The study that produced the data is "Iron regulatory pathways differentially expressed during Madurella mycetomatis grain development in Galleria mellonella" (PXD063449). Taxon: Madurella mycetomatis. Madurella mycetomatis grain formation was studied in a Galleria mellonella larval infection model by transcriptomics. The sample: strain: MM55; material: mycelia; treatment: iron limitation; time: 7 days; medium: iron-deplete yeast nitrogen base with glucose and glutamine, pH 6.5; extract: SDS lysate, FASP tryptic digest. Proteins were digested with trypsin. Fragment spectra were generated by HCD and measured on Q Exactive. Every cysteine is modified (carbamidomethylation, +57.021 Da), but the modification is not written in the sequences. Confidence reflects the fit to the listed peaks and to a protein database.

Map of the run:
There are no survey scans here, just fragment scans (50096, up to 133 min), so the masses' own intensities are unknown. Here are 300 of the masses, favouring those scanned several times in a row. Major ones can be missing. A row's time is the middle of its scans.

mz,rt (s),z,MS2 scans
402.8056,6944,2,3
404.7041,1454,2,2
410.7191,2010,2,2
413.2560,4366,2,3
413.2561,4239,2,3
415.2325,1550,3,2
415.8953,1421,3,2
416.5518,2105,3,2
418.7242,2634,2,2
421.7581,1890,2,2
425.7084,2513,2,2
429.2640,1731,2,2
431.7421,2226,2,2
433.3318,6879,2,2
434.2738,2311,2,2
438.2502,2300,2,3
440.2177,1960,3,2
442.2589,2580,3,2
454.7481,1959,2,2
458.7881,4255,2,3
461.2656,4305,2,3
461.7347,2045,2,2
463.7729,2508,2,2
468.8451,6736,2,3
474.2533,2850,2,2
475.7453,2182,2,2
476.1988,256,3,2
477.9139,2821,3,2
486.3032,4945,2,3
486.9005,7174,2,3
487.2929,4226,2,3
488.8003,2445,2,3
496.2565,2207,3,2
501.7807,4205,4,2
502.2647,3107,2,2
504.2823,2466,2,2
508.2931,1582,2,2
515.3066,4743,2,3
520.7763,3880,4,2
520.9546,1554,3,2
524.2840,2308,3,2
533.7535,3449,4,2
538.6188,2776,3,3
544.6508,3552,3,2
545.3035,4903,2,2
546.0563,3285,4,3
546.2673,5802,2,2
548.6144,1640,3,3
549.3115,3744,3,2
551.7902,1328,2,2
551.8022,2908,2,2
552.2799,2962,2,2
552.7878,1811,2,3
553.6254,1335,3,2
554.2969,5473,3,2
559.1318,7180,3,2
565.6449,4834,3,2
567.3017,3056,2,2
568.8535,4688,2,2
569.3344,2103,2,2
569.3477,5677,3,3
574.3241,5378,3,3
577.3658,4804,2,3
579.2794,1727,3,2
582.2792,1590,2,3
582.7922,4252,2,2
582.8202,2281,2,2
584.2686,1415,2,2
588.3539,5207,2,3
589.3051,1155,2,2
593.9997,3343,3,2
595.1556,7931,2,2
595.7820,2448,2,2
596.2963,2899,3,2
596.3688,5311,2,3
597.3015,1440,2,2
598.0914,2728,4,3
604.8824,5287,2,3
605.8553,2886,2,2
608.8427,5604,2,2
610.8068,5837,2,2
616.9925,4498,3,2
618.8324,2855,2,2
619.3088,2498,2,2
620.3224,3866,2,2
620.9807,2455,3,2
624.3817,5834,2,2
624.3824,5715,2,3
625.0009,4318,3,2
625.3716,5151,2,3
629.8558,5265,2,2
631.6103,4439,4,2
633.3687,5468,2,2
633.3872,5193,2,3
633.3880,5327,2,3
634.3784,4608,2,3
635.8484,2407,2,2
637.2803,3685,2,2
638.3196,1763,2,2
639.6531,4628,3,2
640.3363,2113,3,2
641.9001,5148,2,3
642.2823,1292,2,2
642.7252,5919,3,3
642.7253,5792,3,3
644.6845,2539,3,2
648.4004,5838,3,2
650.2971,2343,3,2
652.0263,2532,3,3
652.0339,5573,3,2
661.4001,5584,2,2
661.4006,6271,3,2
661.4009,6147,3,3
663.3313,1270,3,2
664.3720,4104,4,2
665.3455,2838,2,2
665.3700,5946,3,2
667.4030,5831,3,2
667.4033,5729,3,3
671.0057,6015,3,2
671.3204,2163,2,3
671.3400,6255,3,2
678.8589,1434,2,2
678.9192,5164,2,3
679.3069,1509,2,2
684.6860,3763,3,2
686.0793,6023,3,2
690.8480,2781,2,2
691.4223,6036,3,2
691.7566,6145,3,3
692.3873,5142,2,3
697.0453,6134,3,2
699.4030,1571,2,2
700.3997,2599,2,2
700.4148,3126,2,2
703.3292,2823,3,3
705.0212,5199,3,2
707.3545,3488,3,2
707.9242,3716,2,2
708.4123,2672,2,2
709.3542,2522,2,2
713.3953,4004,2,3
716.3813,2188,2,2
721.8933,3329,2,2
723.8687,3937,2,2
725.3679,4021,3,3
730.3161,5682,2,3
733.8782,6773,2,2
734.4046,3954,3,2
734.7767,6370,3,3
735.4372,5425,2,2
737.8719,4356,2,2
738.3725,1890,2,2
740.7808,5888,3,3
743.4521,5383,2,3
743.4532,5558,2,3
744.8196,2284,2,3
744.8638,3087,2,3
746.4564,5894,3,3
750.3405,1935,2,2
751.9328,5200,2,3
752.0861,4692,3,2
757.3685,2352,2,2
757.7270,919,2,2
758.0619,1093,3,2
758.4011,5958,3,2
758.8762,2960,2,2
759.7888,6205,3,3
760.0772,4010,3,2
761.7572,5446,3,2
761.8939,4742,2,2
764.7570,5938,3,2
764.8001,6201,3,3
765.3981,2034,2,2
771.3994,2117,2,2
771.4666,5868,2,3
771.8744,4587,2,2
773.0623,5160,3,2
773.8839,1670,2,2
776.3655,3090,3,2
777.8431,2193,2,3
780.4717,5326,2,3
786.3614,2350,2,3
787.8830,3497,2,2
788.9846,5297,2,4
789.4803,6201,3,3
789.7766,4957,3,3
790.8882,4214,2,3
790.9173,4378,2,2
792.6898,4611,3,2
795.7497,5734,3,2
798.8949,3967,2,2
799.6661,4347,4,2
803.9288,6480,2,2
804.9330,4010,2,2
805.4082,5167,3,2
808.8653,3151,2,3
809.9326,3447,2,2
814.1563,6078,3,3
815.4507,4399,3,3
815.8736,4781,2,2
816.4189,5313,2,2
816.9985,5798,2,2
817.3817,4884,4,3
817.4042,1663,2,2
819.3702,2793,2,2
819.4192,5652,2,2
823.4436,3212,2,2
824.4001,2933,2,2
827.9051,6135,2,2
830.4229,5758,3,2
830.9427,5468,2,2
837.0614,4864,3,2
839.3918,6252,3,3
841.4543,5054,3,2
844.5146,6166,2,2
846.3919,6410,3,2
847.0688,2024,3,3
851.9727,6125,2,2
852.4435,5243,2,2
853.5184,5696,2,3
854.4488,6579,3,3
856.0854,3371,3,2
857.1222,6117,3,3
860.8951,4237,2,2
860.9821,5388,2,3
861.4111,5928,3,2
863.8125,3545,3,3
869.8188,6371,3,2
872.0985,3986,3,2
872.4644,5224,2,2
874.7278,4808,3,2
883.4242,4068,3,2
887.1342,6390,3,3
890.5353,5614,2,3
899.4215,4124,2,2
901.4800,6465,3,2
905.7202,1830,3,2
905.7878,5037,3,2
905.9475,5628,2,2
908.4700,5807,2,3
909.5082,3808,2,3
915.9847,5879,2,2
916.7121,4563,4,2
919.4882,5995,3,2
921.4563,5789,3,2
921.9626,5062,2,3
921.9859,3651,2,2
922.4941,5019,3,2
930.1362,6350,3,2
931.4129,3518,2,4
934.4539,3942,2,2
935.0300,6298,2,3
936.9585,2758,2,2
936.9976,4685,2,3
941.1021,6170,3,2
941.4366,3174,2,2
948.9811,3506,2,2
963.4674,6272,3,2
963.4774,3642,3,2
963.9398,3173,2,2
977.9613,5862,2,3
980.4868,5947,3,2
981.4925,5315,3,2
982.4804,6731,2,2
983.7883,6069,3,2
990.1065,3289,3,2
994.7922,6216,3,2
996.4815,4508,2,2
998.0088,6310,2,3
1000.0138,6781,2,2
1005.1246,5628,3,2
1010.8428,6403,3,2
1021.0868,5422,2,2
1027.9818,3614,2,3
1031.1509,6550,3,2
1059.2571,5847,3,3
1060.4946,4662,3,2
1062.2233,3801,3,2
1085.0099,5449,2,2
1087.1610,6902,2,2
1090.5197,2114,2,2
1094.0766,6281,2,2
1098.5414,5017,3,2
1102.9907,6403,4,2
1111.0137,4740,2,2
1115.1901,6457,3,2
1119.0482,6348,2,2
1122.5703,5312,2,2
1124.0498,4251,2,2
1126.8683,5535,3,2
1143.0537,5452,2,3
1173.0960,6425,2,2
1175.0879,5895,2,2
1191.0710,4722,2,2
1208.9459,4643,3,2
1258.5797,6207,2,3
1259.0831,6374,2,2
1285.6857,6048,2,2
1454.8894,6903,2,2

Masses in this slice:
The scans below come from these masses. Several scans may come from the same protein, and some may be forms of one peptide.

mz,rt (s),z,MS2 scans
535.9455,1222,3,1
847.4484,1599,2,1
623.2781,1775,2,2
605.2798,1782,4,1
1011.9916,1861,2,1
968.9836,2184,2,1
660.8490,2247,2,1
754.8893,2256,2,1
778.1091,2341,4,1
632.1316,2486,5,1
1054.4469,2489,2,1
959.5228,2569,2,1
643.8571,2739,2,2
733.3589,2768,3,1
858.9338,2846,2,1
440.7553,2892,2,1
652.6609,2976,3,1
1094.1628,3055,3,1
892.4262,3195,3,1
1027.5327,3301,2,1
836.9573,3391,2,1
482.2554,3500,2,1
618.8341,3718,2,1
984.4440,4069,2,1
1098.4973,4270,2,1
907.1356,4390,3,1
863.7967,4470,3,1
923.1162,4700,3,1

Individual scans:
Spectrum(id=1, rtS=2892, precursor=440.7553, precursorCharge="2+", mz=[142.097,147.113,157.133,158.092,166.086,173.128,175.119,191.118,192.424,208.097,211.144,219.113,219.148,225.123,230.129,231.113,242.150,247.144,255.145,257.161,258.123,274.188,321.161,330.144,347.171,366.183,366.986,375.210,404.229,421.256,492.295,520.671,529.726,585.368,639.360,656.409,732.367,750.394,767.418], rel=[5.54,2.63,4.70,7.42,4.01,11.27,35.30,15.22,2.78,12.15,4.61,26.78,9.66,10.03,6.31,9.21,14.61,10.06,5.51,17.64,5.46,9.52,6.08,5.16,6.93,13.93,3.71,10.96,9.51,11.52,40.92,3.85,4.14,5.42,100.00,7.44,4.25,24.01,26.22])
Fragment annotation: 175.119 y1, 274.188 y2, 421.256 y3, 492.295 y4, 639.360 y5, 767.418 y6, 242.150 b2, 158.092 y1-NH3, 257.161 y2-NH3, 404.229 y3-NH3, 750.394 y6-NH3, 225.123 b2-NH3, 191.118 internal FA-CO, 219.113 internal FA, 219.148 internal FV-CO, 247.144 internal FV, 347.171 internal QFA, 366.183 internal FAF
Top candidate: IQFAFVR
ID confidence: near certain
From: Drebrin-like protein (MMYC01_202805, A0A175W8Z3)

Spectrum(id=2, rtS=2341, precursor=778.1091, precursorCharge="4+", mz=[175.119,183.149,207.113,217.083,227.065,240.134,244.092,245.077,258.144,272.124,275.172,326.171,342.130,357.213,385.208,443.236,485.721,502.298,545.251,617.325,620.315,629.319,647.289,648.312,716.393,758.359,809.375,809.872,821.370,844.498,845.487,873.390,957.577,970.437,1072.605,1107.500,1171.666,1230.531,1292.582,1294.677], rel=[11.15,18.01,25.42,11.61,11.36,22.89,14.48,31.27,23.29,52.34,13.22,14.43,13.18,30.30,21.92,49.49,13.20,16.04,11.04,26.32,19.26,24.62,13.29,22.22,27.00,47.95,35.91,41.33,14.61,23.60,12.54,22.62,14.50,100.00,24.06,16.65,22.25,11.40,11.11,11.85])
Fragment annotation: 175.119 y1, 443.236 y4, 629.319 y5, 758.359 y6, 873.390 y7, 970.437 y8, 485.721 y8++, 1107.500 y9, 1292.582 y12, 809.375 y15++, 245.077 b2, 821.370 b7, 545.251 y9-H2O++, 227.065 b2-H2O, 217.083 a2, 240.134 internal KE-H2O, 258.144 internal KE, 272.124 internal DVG, 326.171 internal PLD, 342.130 internal PDE, 357.213 internal KEV, 809.872 y15++ isotope
Top candidate: EDVGYKEVDEAEKPLDGGAHPDEWPGNR
ID confidence: very likely
From: Nitrile-specifier protein 2 (MMYC01_203253, A0A175W6Y7)

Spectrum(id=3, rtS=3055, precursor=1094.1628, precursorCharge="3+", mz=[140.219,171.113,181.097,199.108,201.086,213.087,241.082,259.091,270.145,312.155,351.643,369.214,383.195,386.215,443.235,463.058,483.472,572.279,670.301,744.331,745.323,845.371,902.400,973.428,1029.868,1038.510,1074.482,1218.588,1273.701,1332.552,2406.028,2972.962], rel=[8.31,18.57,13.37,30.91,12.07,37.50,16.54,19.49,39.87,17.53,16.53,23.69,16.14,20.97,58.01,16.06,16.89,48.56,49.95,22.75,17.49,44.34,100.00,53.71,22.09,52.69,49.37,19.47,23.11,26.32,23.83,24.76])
Fragment annotation: 386.215 y4, 443.235 y5, 572.279 y6, 744.331 y8, 845.371 y9, 902.400 y10, 973.428 y11, 1074.482 y12, 1332.552 y14, 199.108 b2, 270.145 b3, 369.214 b4, 1038.510 b11, 181.097 b2-H2O, 1218.588 b13-H2O, 171.113 a2, 201.086 internal AE, 213.087 internal PD, 241.082 internal EE-H2O, 259.091 internal EE, 312.155 internal PDV, 383.195 internal PDVA
Top candidate: TPAVPTVGEGEPTPDVAAEEEETAGTGDEGPGGR isolated at M+1
ID confidence: very likely
From: Nitrile-specifier protein 2 (MMYC01_203253, A0A175W6Y7)

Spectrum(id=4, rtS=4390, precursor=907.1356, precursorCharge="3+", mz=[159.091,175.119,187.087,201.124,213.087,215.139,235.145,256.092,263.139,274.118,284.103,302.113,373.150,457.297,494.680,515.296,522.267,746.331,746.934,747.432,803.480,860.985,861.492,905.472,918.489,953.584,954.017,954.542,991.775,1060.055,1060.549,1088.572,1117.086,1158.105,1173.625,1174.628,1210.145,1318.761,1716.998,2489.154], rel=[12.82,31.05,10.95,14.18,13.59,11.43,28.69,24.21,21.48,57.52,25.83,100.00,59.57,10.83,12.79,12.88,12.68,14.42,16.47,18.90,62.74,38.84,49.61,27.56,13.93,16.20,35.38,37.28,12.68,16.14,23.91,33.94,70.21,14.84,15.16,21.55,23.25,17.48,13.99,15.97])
Fragment annotation: 175.119 y1, 953.584 y9, 746.934 y14++, 803.480 y15++, 860.985 y16++, 918.489 y17++, 954.017 y18++, 1060.055 y20++, 1088.572 y21++, 1117.086 y22++, 1173.625 y23++, 302.113 b2, 373.150 b3, 284.103 b2-H2O, 274.118 a2, 213.087 internal PD, 159.091 imm. W, 747.432 y14++ isotope, 861.492 y16++ isotope, 1060.549 y20++ isotope
Top candidate: DWALGGPDADDLGTPQRPIVGVLAER isolated at M+1
ID confidence: very likely
From: Nitrile-specifier protein 2 (MMYC01_203253, A0A175W6Y7)

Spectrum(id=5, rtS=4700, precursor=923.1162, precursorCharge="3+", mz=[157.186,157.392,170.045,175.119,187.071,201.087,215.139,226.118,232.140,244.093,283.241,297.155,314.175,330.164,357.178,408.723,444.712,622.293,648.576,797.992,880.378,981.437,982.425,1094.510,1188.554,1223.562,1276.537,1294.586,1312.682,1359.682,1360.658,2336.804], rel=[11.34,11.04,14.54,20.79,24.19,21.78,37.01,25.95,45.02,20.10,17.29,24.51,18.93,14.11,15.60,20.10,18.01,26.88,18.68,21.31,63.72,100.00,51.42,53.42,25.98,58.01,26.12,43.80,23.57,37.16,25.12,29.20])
Fragment annotation: 175.119 y1, 232.140 y2, 622.293 y5, 880.378 y7, 1094.510 y9, 1223.562 y10, 1294.586 y11, 330.164 b3, 187.071 internal GE, 201.087 internal AE, 215.139 internal LT, 244.093 internal NE
Top candidate: ESILKVESTGEGELAELTEEFNEGR isolated at M+1
ID confidence: very likely
From: Drebrin-like protein (MMYC01_202805, A0A175W8Z3)

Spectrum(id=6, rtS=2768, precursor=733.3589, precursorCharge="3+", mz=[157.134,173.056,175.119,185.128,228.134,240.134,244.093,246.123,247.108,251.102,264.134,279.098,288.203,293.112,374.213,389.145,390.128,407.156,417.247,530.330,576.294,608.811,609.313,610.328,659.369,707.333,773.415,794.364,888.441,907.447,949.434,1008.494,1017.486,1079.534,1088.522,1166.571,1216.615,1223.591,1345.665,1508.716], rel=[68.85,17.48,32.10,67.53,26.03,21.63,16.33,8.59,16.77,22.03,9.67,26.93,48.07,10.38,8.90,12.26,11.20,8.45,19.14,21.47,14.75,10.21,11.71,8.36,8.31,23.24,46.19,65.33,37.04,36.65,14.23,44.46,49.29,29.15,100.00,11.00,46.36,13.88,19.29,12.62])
Fragment annotation: 175.119 y1, 288.203 y2, 417.247 y3, 530.330 y4, 659.369 y5, 773.415 y6, 888.441 y7, 1017.486 y8, 1088.522 y9, 1216.615 y10, 608.811 y10++, 1345.665 y11, 1508.716 y12, 185.128 b2, 949.434 y15-NH3++, 157.134 a2, 228.134 internal VQ, 244.093 internal NE, 251.102 internal YD-CO, 279.098 internal YD, 293.112 internal YE, 407.156 internal QYD, 609.313 y10++ isotope
Top candidate: ALVQYDYEKAEDNEIELR
ID confidence: near certain
From: Drebrin-like protein (MMYC01_202805, A0A175W8Z3)

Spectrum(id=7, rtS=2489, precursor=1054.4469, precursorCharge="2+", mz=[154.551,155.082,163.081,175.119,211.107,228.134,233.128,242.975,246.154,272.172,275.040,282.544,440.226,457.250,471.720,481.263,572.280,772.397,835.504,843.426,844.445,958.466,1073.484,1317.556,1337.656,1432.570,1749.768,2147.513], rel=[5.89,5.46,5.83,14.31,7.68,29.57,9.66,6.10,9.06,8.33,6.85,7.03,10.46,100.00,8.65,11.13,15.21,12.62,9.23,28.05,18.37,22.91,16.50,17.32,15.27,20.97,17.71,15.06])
Fragment annotation: 175.119 y1, 246.154 y2, 457.250 y5, 572.280 y6, 772.397 y8, 843.426 y9, 958.466 y10, 1073.484 y11, 1317.556 y13, 1432.570 y14, 228.134 b2, 440.226 y5-NH3, 211.107 b2-NH3, 155.082 internal GP
Top candidate: VQMGPYDDEDDASIDGPGAR
ID confidence: near certain
From: Nitrile-specifier protein 2 (MMYC01_203253, A0A175W6Y7)

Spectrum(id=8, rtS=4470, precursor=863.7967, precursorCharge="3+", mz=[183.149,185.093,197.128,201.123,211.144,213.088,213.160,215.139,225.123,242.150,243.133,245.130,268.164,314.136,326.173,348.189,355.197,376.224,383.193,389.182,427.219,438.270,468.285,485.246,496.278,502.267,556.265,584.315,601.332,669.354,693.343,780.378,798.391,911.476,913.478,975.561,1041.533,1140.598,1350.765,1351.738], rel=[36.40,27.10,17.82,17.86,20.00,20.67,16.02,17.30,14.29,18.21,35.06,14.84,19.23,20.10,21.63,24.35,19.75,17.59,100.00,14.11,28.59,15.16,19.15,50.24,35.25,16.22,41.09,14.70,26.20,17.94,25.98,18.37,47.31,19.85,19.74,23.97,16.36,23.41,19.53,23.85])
Fragment annotation: 348.189 y3, 485.246 y4, 584.315 y5, 913.478 y8, 1041.533 y9, 1140.598 y10, 185.093 b2, 314.136 b3, 427.219 b4, 556.265 b5, 669.354 b6, 798.391 b7, 911.476 b8, 780.378 b7-H2O, 438.270 internal PIVQ
Top candidate: PSELELELQISPIVQESLVHNSK
ID confidence: near certain
From: ER membrane protein complex subunit 6 (MMYC01_204285, A0A175W128)

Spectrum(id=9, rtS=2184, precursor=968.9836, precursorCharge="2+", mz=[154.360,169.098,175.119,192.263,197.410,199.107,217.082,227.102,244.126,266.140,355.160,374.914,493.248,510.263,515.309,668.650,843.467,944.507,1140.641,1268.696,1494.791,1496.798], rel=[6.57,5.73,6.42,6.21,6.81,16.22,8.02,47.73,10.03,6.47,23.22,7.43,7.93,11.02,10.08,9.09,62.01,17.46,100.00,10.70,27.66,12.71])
Fragment annotation: 175.119 y1, 843.467 y9, 944.507 y10, 1140.641 y12, 1268.696 y13, 1494.791 y15, 217.082 b2, 199.107 internal TP, 227.102 internal EP, 355.160 internal PEQ
Top candidate: SEPEPEQPVTPSGGVSALR
ID confidence: very likely
From: Drebrin-like protein (MMYC01_202805, A0A175W8Z3)

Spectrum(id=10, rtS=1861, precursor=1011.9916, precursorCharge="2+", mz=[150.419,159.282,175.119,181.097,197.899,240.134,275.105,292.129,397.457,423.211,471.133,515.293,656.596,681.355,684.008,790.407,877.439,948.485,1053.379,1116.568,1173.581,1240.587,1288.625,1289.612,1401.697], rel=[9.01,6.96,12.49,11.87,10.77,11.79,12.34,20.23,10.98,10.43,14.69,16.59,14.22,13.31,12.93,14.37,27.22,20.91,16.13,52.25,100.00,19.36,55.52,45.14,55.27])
Fragment annotation: 175.119 y1, 515.293 y5, 790.407 y8, 877.439 y9, 948.485 y10, 1116.568 y12, 1173.581 y13, 1288.625 y14, 1401.697 y15, 240.134 internal PAA, 292.129 internal YQ
Top candidate: SSYQGVIN(+0.98)GPAASSTSPTAAR
ID confidence: very likely
From: Drebrin-like protein (MMYC01_202805, A0A175W8Z3)

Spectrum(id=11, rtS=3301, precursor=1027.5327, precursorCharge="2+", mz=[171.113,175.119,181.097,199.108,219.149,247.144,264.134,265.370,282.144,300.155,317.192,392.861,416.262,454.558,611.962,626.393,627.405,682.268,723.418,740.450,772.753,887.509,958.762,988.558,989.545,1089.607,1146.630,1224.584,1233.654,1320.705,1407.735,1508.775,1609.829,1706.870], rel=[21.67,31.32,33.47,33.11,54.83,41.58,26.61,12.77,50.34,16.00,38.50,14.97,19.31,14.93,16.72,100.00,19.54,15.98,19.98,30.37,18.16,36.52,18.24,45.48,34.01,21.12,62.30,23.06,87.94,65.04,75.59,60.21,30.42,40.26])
Fragment annotation: 175.119 y1, 317.192 y3, 416.262 y4, 626.393 y6, 740.450 y7, 887.509 y8, 988.558 y9, 1089.607 y10, 1146.630 y11, 1233.654 y12, 1320.705 y13, 1407.735 y14, 1508.775 y15, 1609.829 y16, 1706.870 y17, 247.144 b2, 723.418 y7-NH3, 219.149 a2, 171.113 internal VA, 181.097 internal TP-H2O, 199.108 internal TP, 282.144 internal TPT-H2O, 300.155 internal TPT
Top candidate: VFTPTTSSSGTTFNPIVAAR
ID confidence: near certain
From: Drebrin-like protein (MMYC01_202805, A0A175W8Z3)

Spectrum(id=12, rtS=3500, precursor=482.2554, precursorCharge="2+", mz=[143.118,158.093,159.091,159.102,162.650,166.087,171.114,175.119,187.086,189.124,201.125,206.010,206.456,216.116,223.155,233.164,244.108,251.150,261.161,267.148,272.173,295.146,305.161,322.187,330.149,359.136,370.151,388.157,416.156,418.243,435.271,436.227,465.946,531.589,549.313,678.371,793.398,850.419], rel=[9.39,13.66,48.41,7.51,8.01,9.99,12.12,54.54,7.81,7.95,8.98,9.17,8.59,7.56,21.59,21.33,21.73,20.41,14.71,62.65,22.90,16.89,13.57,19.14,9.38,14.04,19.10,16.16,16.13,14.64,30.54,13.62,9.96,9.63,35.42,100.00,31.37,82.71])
Fragment annotation: 175.119 y1, 322.187 y2, 435.271 y3, 678.371 y5, 793.398 y6, 850.419 y7, 171.114 b2, 158.093 y1-NH3, 305.161 y2-NH3, 418.243 y3-NH3, 143.118 a2, 233.164 internal IF-CO, 244.108 internal GW, 261.161 internal IF, 359.136 internal DGW, 416.156 internal GDGW, 159.091 imm. W
Top candidate: LGDGWIFR
ID confidence: near certain
From: Nitrile-specifier protein 2 (MMYC01_203253, A0A175W6Y7)

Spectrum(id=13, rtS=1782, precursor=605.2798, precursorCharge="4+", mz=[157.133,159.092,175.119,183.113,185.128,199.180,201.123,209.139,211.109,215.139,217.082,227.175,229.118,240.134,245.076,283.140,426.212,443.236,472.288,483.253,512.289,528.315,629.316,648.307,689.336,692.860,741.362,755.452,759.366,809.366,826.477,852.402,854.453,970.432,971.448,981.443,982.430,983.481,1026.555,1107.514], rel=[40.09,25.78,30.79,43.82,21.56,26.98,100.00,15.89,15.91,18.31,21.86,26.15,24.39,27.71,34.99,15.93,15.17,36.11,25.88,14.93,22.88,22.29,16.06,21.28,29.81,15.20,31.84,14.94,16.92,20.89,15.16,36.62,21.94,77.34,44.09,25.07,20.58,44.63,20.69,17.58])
Relative to scan 2, this peptide measures about 691.32 Da lighter. The peaks in common include that scan's y1, y4, y5, y8 and y15++.
Fragment annotation: 175.119 y1, 443.236 y4, 629.316 y5, 970.432 y8, 809.366 y15++, 229.118 b2, 426.212 y4-NH3, 211.109 b2-H2O, 201.123 a2, 159.092 imm. W
Top candidate: EVDEAEKPLDGGAHPDEWPGNR
ID confidence: very likely
From: Nitrile-specifier protein 2 (MMYC01_203253, A0A175W6Y7)

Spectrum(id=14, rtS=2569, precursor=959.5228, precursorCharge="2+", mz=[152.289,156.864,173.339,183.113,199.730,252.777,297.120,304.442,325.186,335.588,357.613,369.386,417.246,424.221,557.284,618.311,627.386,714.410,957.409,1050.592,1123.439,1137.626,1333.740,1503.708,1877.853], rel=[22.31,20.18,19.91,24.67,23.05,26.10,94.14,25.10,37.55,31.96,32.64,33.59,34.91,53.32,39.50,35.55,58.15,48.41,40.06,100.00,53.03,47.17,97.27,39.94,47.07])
Fragment annotation: 417.246 y4, 627.386 y6, 714.410 y7, 1050.592 y11, 1137.626 y12, 1333.740 y14, 297.120 b4-NH3, 424.221 internal PPAAS
Top candidate: QGGAASIPVSPPAASPIAAQK
ID confidence: very likely
From: Drebrin-like protein (MMYC01_202805, A0A175W8Z3)

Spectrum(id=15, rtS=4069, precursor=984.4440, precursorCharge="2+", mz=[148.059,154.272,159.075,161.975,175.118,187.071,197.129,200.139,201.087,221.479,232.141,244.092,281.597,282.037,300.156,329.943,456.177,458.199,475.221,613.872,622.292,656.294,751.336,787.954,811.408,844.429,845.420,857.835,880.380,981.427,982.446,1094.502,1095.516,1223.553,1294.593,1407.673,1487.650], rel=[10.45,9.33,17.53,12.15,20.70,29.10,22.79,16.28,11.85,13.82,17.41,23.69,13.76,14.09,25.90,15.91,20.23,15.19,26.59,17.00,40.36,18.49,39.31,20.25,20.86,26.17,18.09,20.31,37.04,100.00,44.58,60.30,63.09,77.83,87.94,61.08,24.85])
Fragment annotation: 175.118 y1, 232.141 y2, 475.221 y4, 622.292 y5, 751.336 y6, 880.380 y7, 981.427 y8, 1094.502 y9, 1223.553 y10, 1294.593 y11, 1407.673 y12, 458.199 y4-NH3, 656.294 b7-H2O, 159.075 internal TG, 187.071 internal GE, 201.087 internal AE, 244.092 internal NE, 300.156 internal GEL
Top candidate: STGEGELAELTEEFNEGR
ID confidence: near certain
From: Drebrin-like protein (MMYC01_202805, A0A175W8Z3)

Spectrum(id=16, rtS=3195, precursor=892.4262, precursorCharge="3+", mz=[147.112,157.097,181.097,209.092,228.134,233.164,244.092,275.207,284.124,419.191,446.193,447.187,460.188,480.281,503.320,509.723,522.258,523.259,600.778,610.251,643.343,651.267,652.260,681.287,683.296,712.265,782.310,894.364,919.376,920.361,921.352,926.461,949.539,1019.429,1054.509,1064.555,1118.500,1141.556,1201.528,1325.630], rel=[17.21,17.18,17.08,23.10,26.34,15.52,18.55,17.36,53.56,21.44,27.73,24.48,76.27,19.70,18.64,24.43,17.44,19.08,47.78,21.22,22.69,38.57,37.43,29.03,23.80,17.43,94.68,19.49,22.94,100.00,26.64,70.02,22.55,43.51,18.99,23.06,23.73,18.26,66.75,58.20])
Fragment annotation: 147.112 y1, 480.281 y4, 643.343 y5, 926.461 y8, 1054.509 y10, 1141.556 y11, 1325.630 y13, 209.092 b2-NH3, 652.260 b6-H2O, 920.361 b8-H2O, 1019.429 b9-H2O, 1118.500 b10-H2O, 284.124 internal PAD, 447.187 internal PADY, 610.251 internal PADYY, 681.287 internal PADYYA
Top candidate: QPVDN(+0.98)DMHVVTLPSSGAPADYYAVK
ID confidence: toss-up
Other candidates: Q(+0.98)PVDNDMHVVTLPSSGAPADYYAVK [long shot]
From: Nitrile-specifier protein 2 (MMYC01_203253, A0A175W6Y7)

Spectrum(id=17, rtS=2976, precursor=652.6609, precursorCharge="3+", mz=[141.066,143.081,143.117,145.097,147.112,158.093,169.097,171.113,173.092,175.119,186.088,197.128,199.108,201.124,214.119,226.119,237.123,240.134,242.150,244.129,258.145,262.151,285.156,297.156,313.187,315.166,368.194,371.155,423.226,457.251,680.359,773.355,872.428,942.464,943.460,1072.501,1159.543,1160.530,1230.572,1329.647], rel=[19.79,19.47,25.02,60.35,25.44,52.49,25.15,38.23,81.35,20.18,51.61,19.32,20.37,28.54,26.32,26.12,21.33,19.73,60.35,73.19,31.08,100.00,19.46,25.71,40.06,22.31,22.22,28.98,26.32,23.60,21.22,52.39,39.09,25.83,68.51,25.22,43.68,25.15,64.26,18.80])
Fragment annotation: 175.119 y1, 262.151 y2, 773.355 y7, 872.428 y8, 943.460 y9, 1072.501 y10, 1159.543 y11, 1230.572 y12, 1329.647 y13, 173.092 b2, 244.129 b3, 315.166 b4, 158.093 y1-NH3, 226.119 b3-H2O, 297.156 b4-H2O, 368.194 b5-H2O, 145.097 a2, 143.081 internal AA, 143.117 internal AV-CO, 171.113 internal AV, 214.119 internal AAA, 240.134 internal VAS-H2O, 242.150 internal AAV, 258.145 internal VAS, 285.156 internal AAAA, 313.187 internal AAAV
Top candidate: TAAAAVAAVASEAVSHTADSR
ID confidence: near certain
From: Drebrin-like protein (MMYC01_202805, A0A175W8Z3)

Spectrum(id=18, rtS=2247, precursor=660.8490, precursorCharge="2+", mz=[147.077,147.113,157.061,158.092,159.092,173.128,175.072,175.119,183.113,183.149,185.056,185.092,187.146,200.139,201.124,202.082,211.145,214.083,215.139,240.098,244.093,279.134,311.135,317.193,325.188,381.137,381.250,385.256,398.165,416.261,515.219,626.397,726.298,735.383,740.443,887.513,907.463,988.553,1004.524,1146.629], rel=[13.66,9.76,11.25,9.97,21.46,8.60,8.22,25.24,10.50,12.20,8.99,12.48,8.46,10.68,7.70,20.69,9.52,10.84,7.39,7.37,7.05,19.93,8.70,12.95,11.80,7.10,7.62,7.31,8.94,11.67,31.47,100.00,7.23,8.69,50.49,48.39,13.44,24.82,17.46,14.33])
Against scan 11, this peptide measures about 733.37 Da lighter. Recurring here: that scan's y1, y3, y4, y6, y7, y8, y9 and y11.
Fragment annotation: 175.119 y1, 317.193 y3, 416.261 y4, 626.397 y6, 740.443 y7, 887.513 y8, 988.553 y9, 1146.629 y11, 175.072 b2, 158.092 y1-NH3, 157.061 b2-H2O, 214.083 b3-H2O, 147.077 a2, 183.149 internal PI-CO, 211.145 internal PI, 325.188 internal NPI, 381.250 internal PIVA
Top candidate: SSGTTFNPIVAAR
ID confidence: near certain
From: Drebrin-like protein (MMYC01_202805, A0A175W8Z3)

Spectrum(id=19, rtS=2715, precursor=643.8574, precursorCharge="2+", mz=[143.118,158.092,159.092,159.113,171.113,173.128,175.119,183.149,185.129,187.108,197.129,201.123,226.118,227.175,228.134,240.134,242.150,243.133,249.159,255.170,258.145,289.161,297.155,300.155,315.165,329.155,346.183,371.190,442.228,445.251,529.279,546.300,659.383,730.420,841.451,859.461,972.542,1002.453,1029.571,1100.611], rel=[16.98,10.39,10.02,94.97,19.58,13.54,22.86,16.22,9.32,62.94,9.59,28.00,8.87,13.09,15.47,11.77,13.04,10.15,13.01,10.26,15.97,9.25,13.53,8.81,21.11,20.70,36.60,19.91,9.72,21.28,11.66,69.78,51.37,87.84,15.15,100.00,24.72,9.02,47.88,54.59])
Fragment annotation: 175.119 y1, 289.161 y3, 346.183 y4, 445.251 y5, 546.300 y6, 659.383 y7, 730.420 y8, 859.461 y9, 972.542 y10, 1029.571 y11, 1100.611 y12, 187.108 b2, 258.145 b3, 315.165 b4, 158.092 y1-NH3, 329.155 y4-NH3, 529.279 y6-NH3, 841.451 y9-H2O, 240.134 b3-H2O, 297.155 b4-H2O, 159.113 a2, 143.118 internal VA-CO, 171.113 internal VA, 173.128 internal TV-CO, 185.129 internal AI, 201.123 internal TV, 228.134 internal VAG, 242.150 internal AGL, 243.133 internal LE, 300.155 internal GLE, 371.190 internal AGLE
Top candidate: SVAGLEAITVGGGR
ID confidence: near certain
From: Nitrile-specifier protein 2 (MMYC01_203253, A0A175W6Y7)

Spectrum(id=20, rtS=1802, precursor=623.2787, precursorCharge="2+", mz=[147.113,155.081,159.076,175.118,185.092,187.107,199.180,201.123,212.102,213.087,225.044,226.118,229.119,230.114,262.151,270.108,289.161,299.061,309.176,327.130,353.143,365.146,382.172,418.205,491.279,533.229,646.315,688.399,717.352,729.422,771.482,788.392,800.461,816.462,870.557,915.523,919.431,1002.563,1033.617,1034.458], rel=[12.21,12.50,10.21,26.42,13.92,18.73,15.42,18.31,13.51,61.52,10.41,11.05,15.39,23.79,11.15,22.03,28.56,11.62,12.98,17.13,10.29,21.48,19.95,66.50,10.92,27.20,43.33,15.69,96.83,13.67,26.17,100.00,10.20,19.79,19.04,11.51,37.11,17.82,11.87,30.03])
Fragment annotation: 175.118 y1, 289.161 y3, 418.205 y4, 533.229 y5, 646.315 y6, 717.352 y7, 788.392 y8, 919.431 y9, 1034.458 y10, 212.102 b3, 327.130 b4, 155.081 internal GP, 185.092 internal PD-CO, 201.123 internal LD-CO, 213.087 internal PD, 229.119 internal LD, 270.108 internal GPD
Top candidate: GGPDMAALDEGGR
ID confidence: near certain
From: Nitrile-specifier protein 2 (MMYC01_203253, A0A175W6Y7)

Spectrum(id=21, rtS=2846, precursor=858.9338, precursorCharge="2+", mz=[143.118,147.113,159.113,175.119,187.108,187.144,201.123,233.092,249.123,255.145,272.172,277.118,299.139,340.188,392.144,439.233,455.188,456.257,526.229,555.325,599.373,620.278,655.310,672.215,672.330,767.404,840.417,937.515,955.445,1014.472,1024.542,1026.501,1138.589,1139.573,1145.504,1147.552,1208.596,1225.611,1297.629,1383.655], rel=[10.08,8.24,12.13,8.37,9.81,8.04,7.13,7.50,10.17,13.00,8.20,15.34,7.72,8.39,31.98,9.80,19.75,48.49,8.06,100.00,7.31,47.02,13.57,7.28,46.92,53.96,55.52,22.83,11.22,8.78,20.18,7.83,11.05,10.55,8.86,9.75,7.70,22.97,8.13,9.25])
Fragment annotation: 175.119 y1, 272.172 y2, 456.257 y4, 555.325 y5, 767.404 y7, 937.515 y9, 1024.542 y10, 1138.589 y11, 1225.611 y12, 255.145 y2-NH3, 439.233 y4-NH3, 1208.596 y12-NH3, 1145.504 b12-NH3, 143.118 a2
Top candidate: GLYSASNSGLPDVPSPR
ID confidence: near certain
From: Nitrile-specifier protein 2 (MMYC01_203253, A0A175W6Y7)

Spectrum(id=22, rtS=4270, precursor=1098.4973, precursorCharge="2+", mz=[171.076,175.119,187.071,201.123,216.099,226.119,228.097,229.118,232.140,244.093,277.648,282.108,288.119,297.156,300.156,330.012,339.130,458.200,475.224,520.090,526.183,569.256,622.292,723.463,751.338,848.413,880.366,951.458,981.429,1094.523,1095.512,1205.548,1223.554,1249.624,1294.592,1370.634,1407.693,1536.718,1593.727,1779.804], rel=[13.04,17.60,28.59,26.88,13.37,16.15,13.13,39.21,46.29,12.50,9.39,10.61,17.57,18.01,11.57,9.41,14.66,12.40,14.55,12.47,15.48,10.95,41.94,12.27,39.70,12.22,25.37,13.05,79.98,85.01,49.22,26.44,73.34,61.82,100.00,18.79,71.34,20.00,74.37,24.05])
Against scan 15, this peptide measures about 228.11 Da heavier. The peaks in common include that scan's y4, y5, y6, y8, y9, y10, y11 and y12.
Fragment annotation: 175.119 y1, 232.140 y2, 475.224 y4, 622.292 y5, 751.338 y6, 981.429 y8, 1094.523 y9, 1223.554 y10, 1294.592 y11, 1407.693 y12, 1536.718 y13, 1593.727 y14, 1779.804 y16, 229.118 b2, 458.200 y4-NH3, 1205.548 y10-H2O, 201.123 a2, 187.071 internal GE, 216.099 internal NE-CO, 244.093 internal NE, 288.119 internal TGE, 300.156 internal GEL
Top candidate: VESTGEGELAELTEEFNEGR
ID confidence: near certain
From: Drebrin-like protein (MMYC01_202805, A0A175W8Z3)

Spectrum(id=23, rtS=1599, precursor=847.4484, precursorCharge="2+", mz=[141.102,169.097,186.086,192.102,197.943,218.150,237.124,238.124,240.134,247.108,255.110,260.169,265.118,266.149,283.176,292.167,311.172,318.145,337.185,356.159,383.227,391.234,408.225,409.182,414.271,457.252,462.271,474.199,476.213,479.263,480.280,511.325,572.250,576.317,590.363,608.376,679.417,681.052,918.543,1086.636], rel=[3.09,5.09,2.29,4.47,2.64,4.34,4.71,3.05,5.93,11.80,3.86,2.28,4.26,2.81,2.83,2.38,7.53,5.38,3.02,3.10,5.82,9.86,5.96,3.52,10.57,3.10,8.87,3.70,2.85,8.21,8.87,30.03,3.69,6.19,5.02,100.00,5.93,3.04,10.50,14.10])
Fragment annotation: 218.150 y2, 414.271 y4, 511.325 y5, 608.376 y6, 679.417 y7, 918.543 y10, 1086.636 y12, 265.118 b2, 247.108 b2-H2O, 318.145 b3-H2O, 237.124 a2, 141.102 internal AP-CO, 169.097 internal AP, 186.086 internal AGG, 240.134 internal APA, 266.149 internal PAP, 292.167 internal PPP, 311.172 internal APAA, 337.185 internal APAP, 391.234 internal PPPV, 408.225 internal PAPAA, 462.271 internal PPPVA, 479.263 internal PAPAAA
Top candidate: YTAGGSAPAPAAAPPPVAK
ID confidence: very likely
From: Drebrin-like protein (MMYC01_202805, A0A175W8Z3)

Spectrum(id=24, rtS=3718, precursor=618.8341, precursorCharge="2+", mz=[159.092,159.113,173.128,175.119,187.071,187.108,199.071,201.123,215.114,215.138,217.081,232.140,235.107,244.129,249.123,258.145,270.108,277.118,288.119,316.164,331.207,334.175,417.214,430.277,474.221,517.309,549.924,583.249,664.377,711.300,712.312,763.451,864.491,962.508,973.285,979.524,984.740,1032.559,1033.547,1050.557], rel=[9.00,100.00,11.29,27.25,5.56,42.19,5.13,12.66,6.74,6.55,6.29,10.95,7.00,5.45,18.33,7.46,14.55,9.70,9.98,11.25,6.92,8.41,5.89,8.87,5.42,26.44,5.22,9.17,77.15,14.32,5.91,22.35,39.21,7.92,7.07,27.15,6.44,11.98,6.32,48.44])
Fragment annotation: 175.119 y1, 232.140 y2, 331.207 y3, 430.277 y4, 517.309 y5, 664.377 y6, 763.451 y7, 864.491 y8, 979.524 y9, 1050.557 y10, 187.108 b2, 258.145 b3, 474.221 b5, 215.114 y2-NH3, 159.113 a2, 173.128 internal TV-CO, 187.071 internal AD, 199.071 internal DT-H2O, 201.123 internal TV, 217.081 internal DT, 235.107 internal FS, 270.108 internal ADT-H2O, 288.119 internal ADT, 316.164 internal VFS-H2O, 334.175 internal VFS
Top candidate: SVADTVFSVVGR
ID confidence: near certain
From: Nitrile-specifier protein 2 (MMYC01_203253, A0A175W6Y7)

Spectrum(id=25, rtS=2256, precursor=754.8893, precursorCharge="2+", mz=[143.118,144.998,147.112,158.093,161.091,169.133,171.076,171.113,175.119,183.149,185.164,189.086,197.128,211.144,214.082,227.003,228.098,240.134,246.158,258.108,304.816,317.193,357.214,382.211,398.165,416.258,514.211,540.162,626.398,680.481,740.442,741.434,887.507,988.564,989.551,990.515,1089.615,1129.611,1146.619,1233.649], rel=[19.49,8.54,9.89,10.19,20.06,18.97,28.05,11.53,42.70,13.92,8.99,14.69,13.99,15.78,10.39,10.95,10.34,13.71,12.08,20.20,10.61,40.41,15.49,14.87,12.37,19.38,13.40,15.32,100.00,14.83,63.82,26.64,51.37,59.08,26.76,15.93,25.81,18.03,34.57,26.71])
Relative to scan 18, the neutral mass is about 188.08 Da heavier. The peaks in common include scan 18's y1, y3, y4, y6, y7, y8, y9 and y11.
Fragment annotation: 175.119 y1, 246.158 y2, 317.193 y3, 416.258 y4, 626.398 y6, 740.442 y7, 887.507 y8, 988.564 y9, 1089.615 y10, 1146.619 y11, 1233.649 y12, 189.086 b2, 158.093 y1-NH3, 1129.611 y11-NH3, 171.076 b2-H2O, 258.108 b3-H2O, 161.091 a2, 143.118 internal VA-CO, 171.113 internal VA, 183.149 internal PI-CO, 211.144 internal PI
Top candidate: TSSSGTTFNPIVAAR
ID confidence: near certain
From: Drebrin-like protein (MMYC01_202805, A0A175W8Z3)

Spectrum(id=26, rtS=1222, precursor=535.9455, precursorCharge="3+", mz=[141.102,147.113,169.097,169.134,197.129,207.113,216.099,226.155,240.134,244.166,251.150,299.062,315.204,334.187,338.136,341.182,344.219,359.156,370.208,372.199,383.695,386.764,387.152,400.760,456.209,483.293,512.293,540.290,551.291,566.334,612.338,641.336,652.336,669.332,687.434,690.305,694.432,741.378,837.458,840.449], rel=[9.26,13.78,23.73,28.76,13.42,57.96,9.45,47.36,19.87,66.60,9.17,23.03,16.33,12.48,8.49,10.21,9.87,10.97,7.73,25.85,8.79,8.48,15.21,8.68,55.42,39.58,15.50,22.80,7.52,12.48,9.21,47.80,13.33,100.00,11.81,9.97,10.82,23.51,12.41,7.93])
Fragment annotation: 147.113 y1, 244.166 y2, 315.204 y3, 483.293 y5, 612.338 y6, 741.378 y7, 840.449 y8, 216.099 b2, 372.199 b3, 540.290 b5, 669.332 b6, 383.695 b7++, 226.155 y2-H2O, 512.293 a5, 641.336 a6, 240.134 internal PAA
Top candidate: SQRPAEPVEEPAAPK
ID confidence: near certain
From: Drebrin-like protein (MMYC01_202805, A0A175W8Z3)

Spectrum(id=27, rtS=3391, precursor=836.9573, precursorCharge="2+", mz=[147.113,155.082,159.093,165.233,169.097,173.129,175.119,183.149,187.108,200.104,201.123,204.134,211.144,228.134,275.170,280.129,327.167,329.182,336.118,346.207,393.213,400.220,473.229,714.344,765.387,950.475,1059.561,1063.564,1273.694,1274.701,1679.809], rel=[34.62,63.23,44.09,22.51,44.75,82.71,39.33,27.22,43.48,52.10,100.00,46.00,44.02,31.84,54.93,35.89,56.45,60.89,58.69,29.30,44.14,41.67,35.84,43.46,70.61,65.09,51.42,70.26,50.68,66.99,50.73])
Fragment annotation: 147.113 y1, 275.170 y3, 765.387 y7, 950.475 y9, 1063.564 y10, 1273.694 y12, 201.123 b2, 329.182 b3, 400.220 b4, 473.229 y5-NH3, 173.129 a2, 169.097 internal AP, 183.149 internal PL-CO, 200.104 internal QA, 211.144 internal PL, 228.134 internal VQ, 1274.701 y12 isotope
Top candidate: TVQAPLLNAFQNTGAK
ID confidence: near certain
From: Drebrin-like protein (MMYC01_202805, A0A175W8Z3)

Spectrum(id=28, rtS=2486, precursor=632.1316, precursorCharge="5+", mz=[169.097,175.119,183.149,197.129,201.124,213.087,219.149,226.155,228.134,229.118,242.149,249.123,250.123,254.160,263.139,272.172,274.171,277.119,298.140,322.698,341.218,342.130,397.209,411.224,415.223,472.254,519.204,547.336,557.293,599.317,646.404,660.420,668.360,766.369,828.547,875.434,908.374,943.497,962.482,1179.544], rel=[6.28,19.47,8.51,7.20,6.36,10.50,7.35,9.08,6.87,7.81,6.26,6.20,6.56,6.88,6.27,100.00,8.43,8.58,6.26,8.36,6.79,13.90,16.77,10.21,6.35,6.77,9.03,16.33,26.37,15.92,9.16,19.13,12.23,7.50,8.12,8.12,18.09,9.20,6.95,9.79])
Fragment annotation: 175.119 y1, 272.172 y2, 1179.544 y10, 875.434 y15++, 660.420 b6, 962.482 b26+++, 254.160 y2-H2O, 183.149 a2, 298.140 internal PAE, 342.130 internal PDE, 411.224 internal ELPA, 547.336 internal PPRPV, 646.404 internal PRPVPV, 668.360 internal PKAEEL
Top candidate: LPPRPVPVPDELPKAEELPAEQETHDPR
ID confidence: toss-up
From: Drebrin-like protein (MMYC01_202805, A0A175W8Z3), if the peptide is right

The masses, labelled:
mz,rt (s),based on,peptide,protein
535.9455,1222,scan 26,SQRPAEPVEEPAAPK,Drebrin-like protein (A0A175W8Z3)
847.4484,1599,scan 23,YTAGGSAPAPAAAPPPVAK,Drebrin-like protein (A0A175W8Z3)
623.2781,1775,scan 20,GGPDMAALDEGGR,Nitrile-specifier protein 2 (A0A175W6Y7)
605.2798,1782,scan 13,EVDEAEKPLDGGAHPDEWPGNR,Nitrile-specifier protein 2 (A0A175W6Y7)
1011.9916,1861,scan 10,SSYQGVIN(+0.98)GPAASSTSPTAAR,Drebrin-like protein (A0A175W8Z3)
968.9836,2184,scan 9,SEPEPEQPVTPSGGVSALR,Drebrin-like protein (A0A175W8Z3)
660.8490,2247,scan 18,SSGTTFNPIVAAR,Drebrin-like protein (A0A175W8Z3)
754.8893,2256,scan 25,TSSSGTTFNPIVAAR,Drebrin-like protein (A0A175W8Z3)
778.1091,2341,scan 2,EDVGYKEVDEAEKPLDGGAHPDEWPGNR,Nitrile-specifier protein 2 (A0A175W6Y7)
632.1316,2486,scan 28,LPPRPVPVPDELPKAEELPAEQETHDPR (uncertain),"Drebrin-like protein (A0A175W8Z3), if the peptide is right"
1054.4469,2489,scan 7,VQMGPYDDEDDASIDGPGAR,Nitrile-specifier protein 2 (A0A175W6Y7)
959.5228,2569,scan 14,QGGAASIPVSPPAASPIAAQK,Drebrin-like protein (A0A175W8Z3)
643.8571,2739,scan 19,SVAGLEAITVGGGR,Nitrile-specifier protein 2 (A0A175W6Y7)
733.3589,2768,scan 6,ALVQYDYEKAEDNEIELR,Drebrin-like protein (A0A175W8Z3)
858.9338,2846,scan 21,GLYSASNSGLPDVPSPR,Nitrile-specifier protein 2 (A0A175W6Y7)
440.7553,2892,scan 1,IQFAFVR,Drebrin-like protein (A0A175W8Z3)
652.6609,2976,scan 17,TAAAAVAAVASEAVSHTADSR,Drebrin-like protein (A0A175W8Z3)
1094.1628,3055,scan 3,TPAVPTVGEGEPTPDVAAEEEETAGTGDEGPGGR isolated at M+1,Nitrile-specifier protein 2 (A0A175W6Y7)
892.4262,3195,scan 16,QPVDN(+0.98)DMHVVTLPSSGAPADYYAVK (uncertain),Nitrile-specifier protein 2 (A0A175W6Y7)
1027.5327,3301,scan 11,VFTPTTSSSGTTFNPIVAAR,Drebrin-like protein (A0A175W8Z3)
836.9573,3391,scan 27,TVQAPLLNAFQNTGAK,Drebrin-like protein (A0A175W8Z3)
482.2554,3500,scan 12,LGDGWIFR,Nitrile-specifier protein 2 (A0A175W6Y7)
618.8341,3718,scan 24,SVADTVFSVVGR,Nitrile-specifier protein 2 (A0A175W6Y7)
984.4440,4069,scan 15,STGEGELAELTEEFNEGR,Drebrin-like protein (A0A175W8Z3)
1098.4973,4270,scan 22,VESTGEGELAELTEEFNEGR,Drebrin-like protein (A0A175W8Z3)
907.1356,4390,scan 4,DWALGGPDADDLGTPQRPIVGVLAER isolated at M+1,Nitrile-specifier protein 2 (A0A175W6Y7)
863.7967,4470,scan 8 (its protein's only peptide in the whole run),PSELELELQISPIVQESLVHNSK,ER membrane protein complex subunit 6 (A0A175W128) (rests on one peptide)
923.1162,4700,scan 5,ESILKVESTGEGELAELTEEFNEGR isolated at M+1,Drebrin-like protein (A0A175W8Z3)

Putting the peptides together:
- Scans 1, 5, 6, 9, 10, 11, 14, 15, 17, 18, 22, 23, 25, 26 and 27: 15 peptides of Drebrin-like protein (MMYC01_202805, A0A175W8Z3). These scans cover residues 15-35, 40-87, 159-177, 180-199, 310-324, 406-426, 464-482, 612-632 and 642-659 of its 791 residues. Scan 28 may belong here too.
- Scans 2, 3, 4, 7, 12, 13, 16, 19, 20, 21 and 24: 11 peptides of Nitrile-specifier protein 2 (MMYC01_203253, A0A175W6Y7). These scans cover residues 70-94, 106-139, 158-174, 193-205, 274-299, 412-453, 494-505, 515-534 and 563-570 of its 572 residues.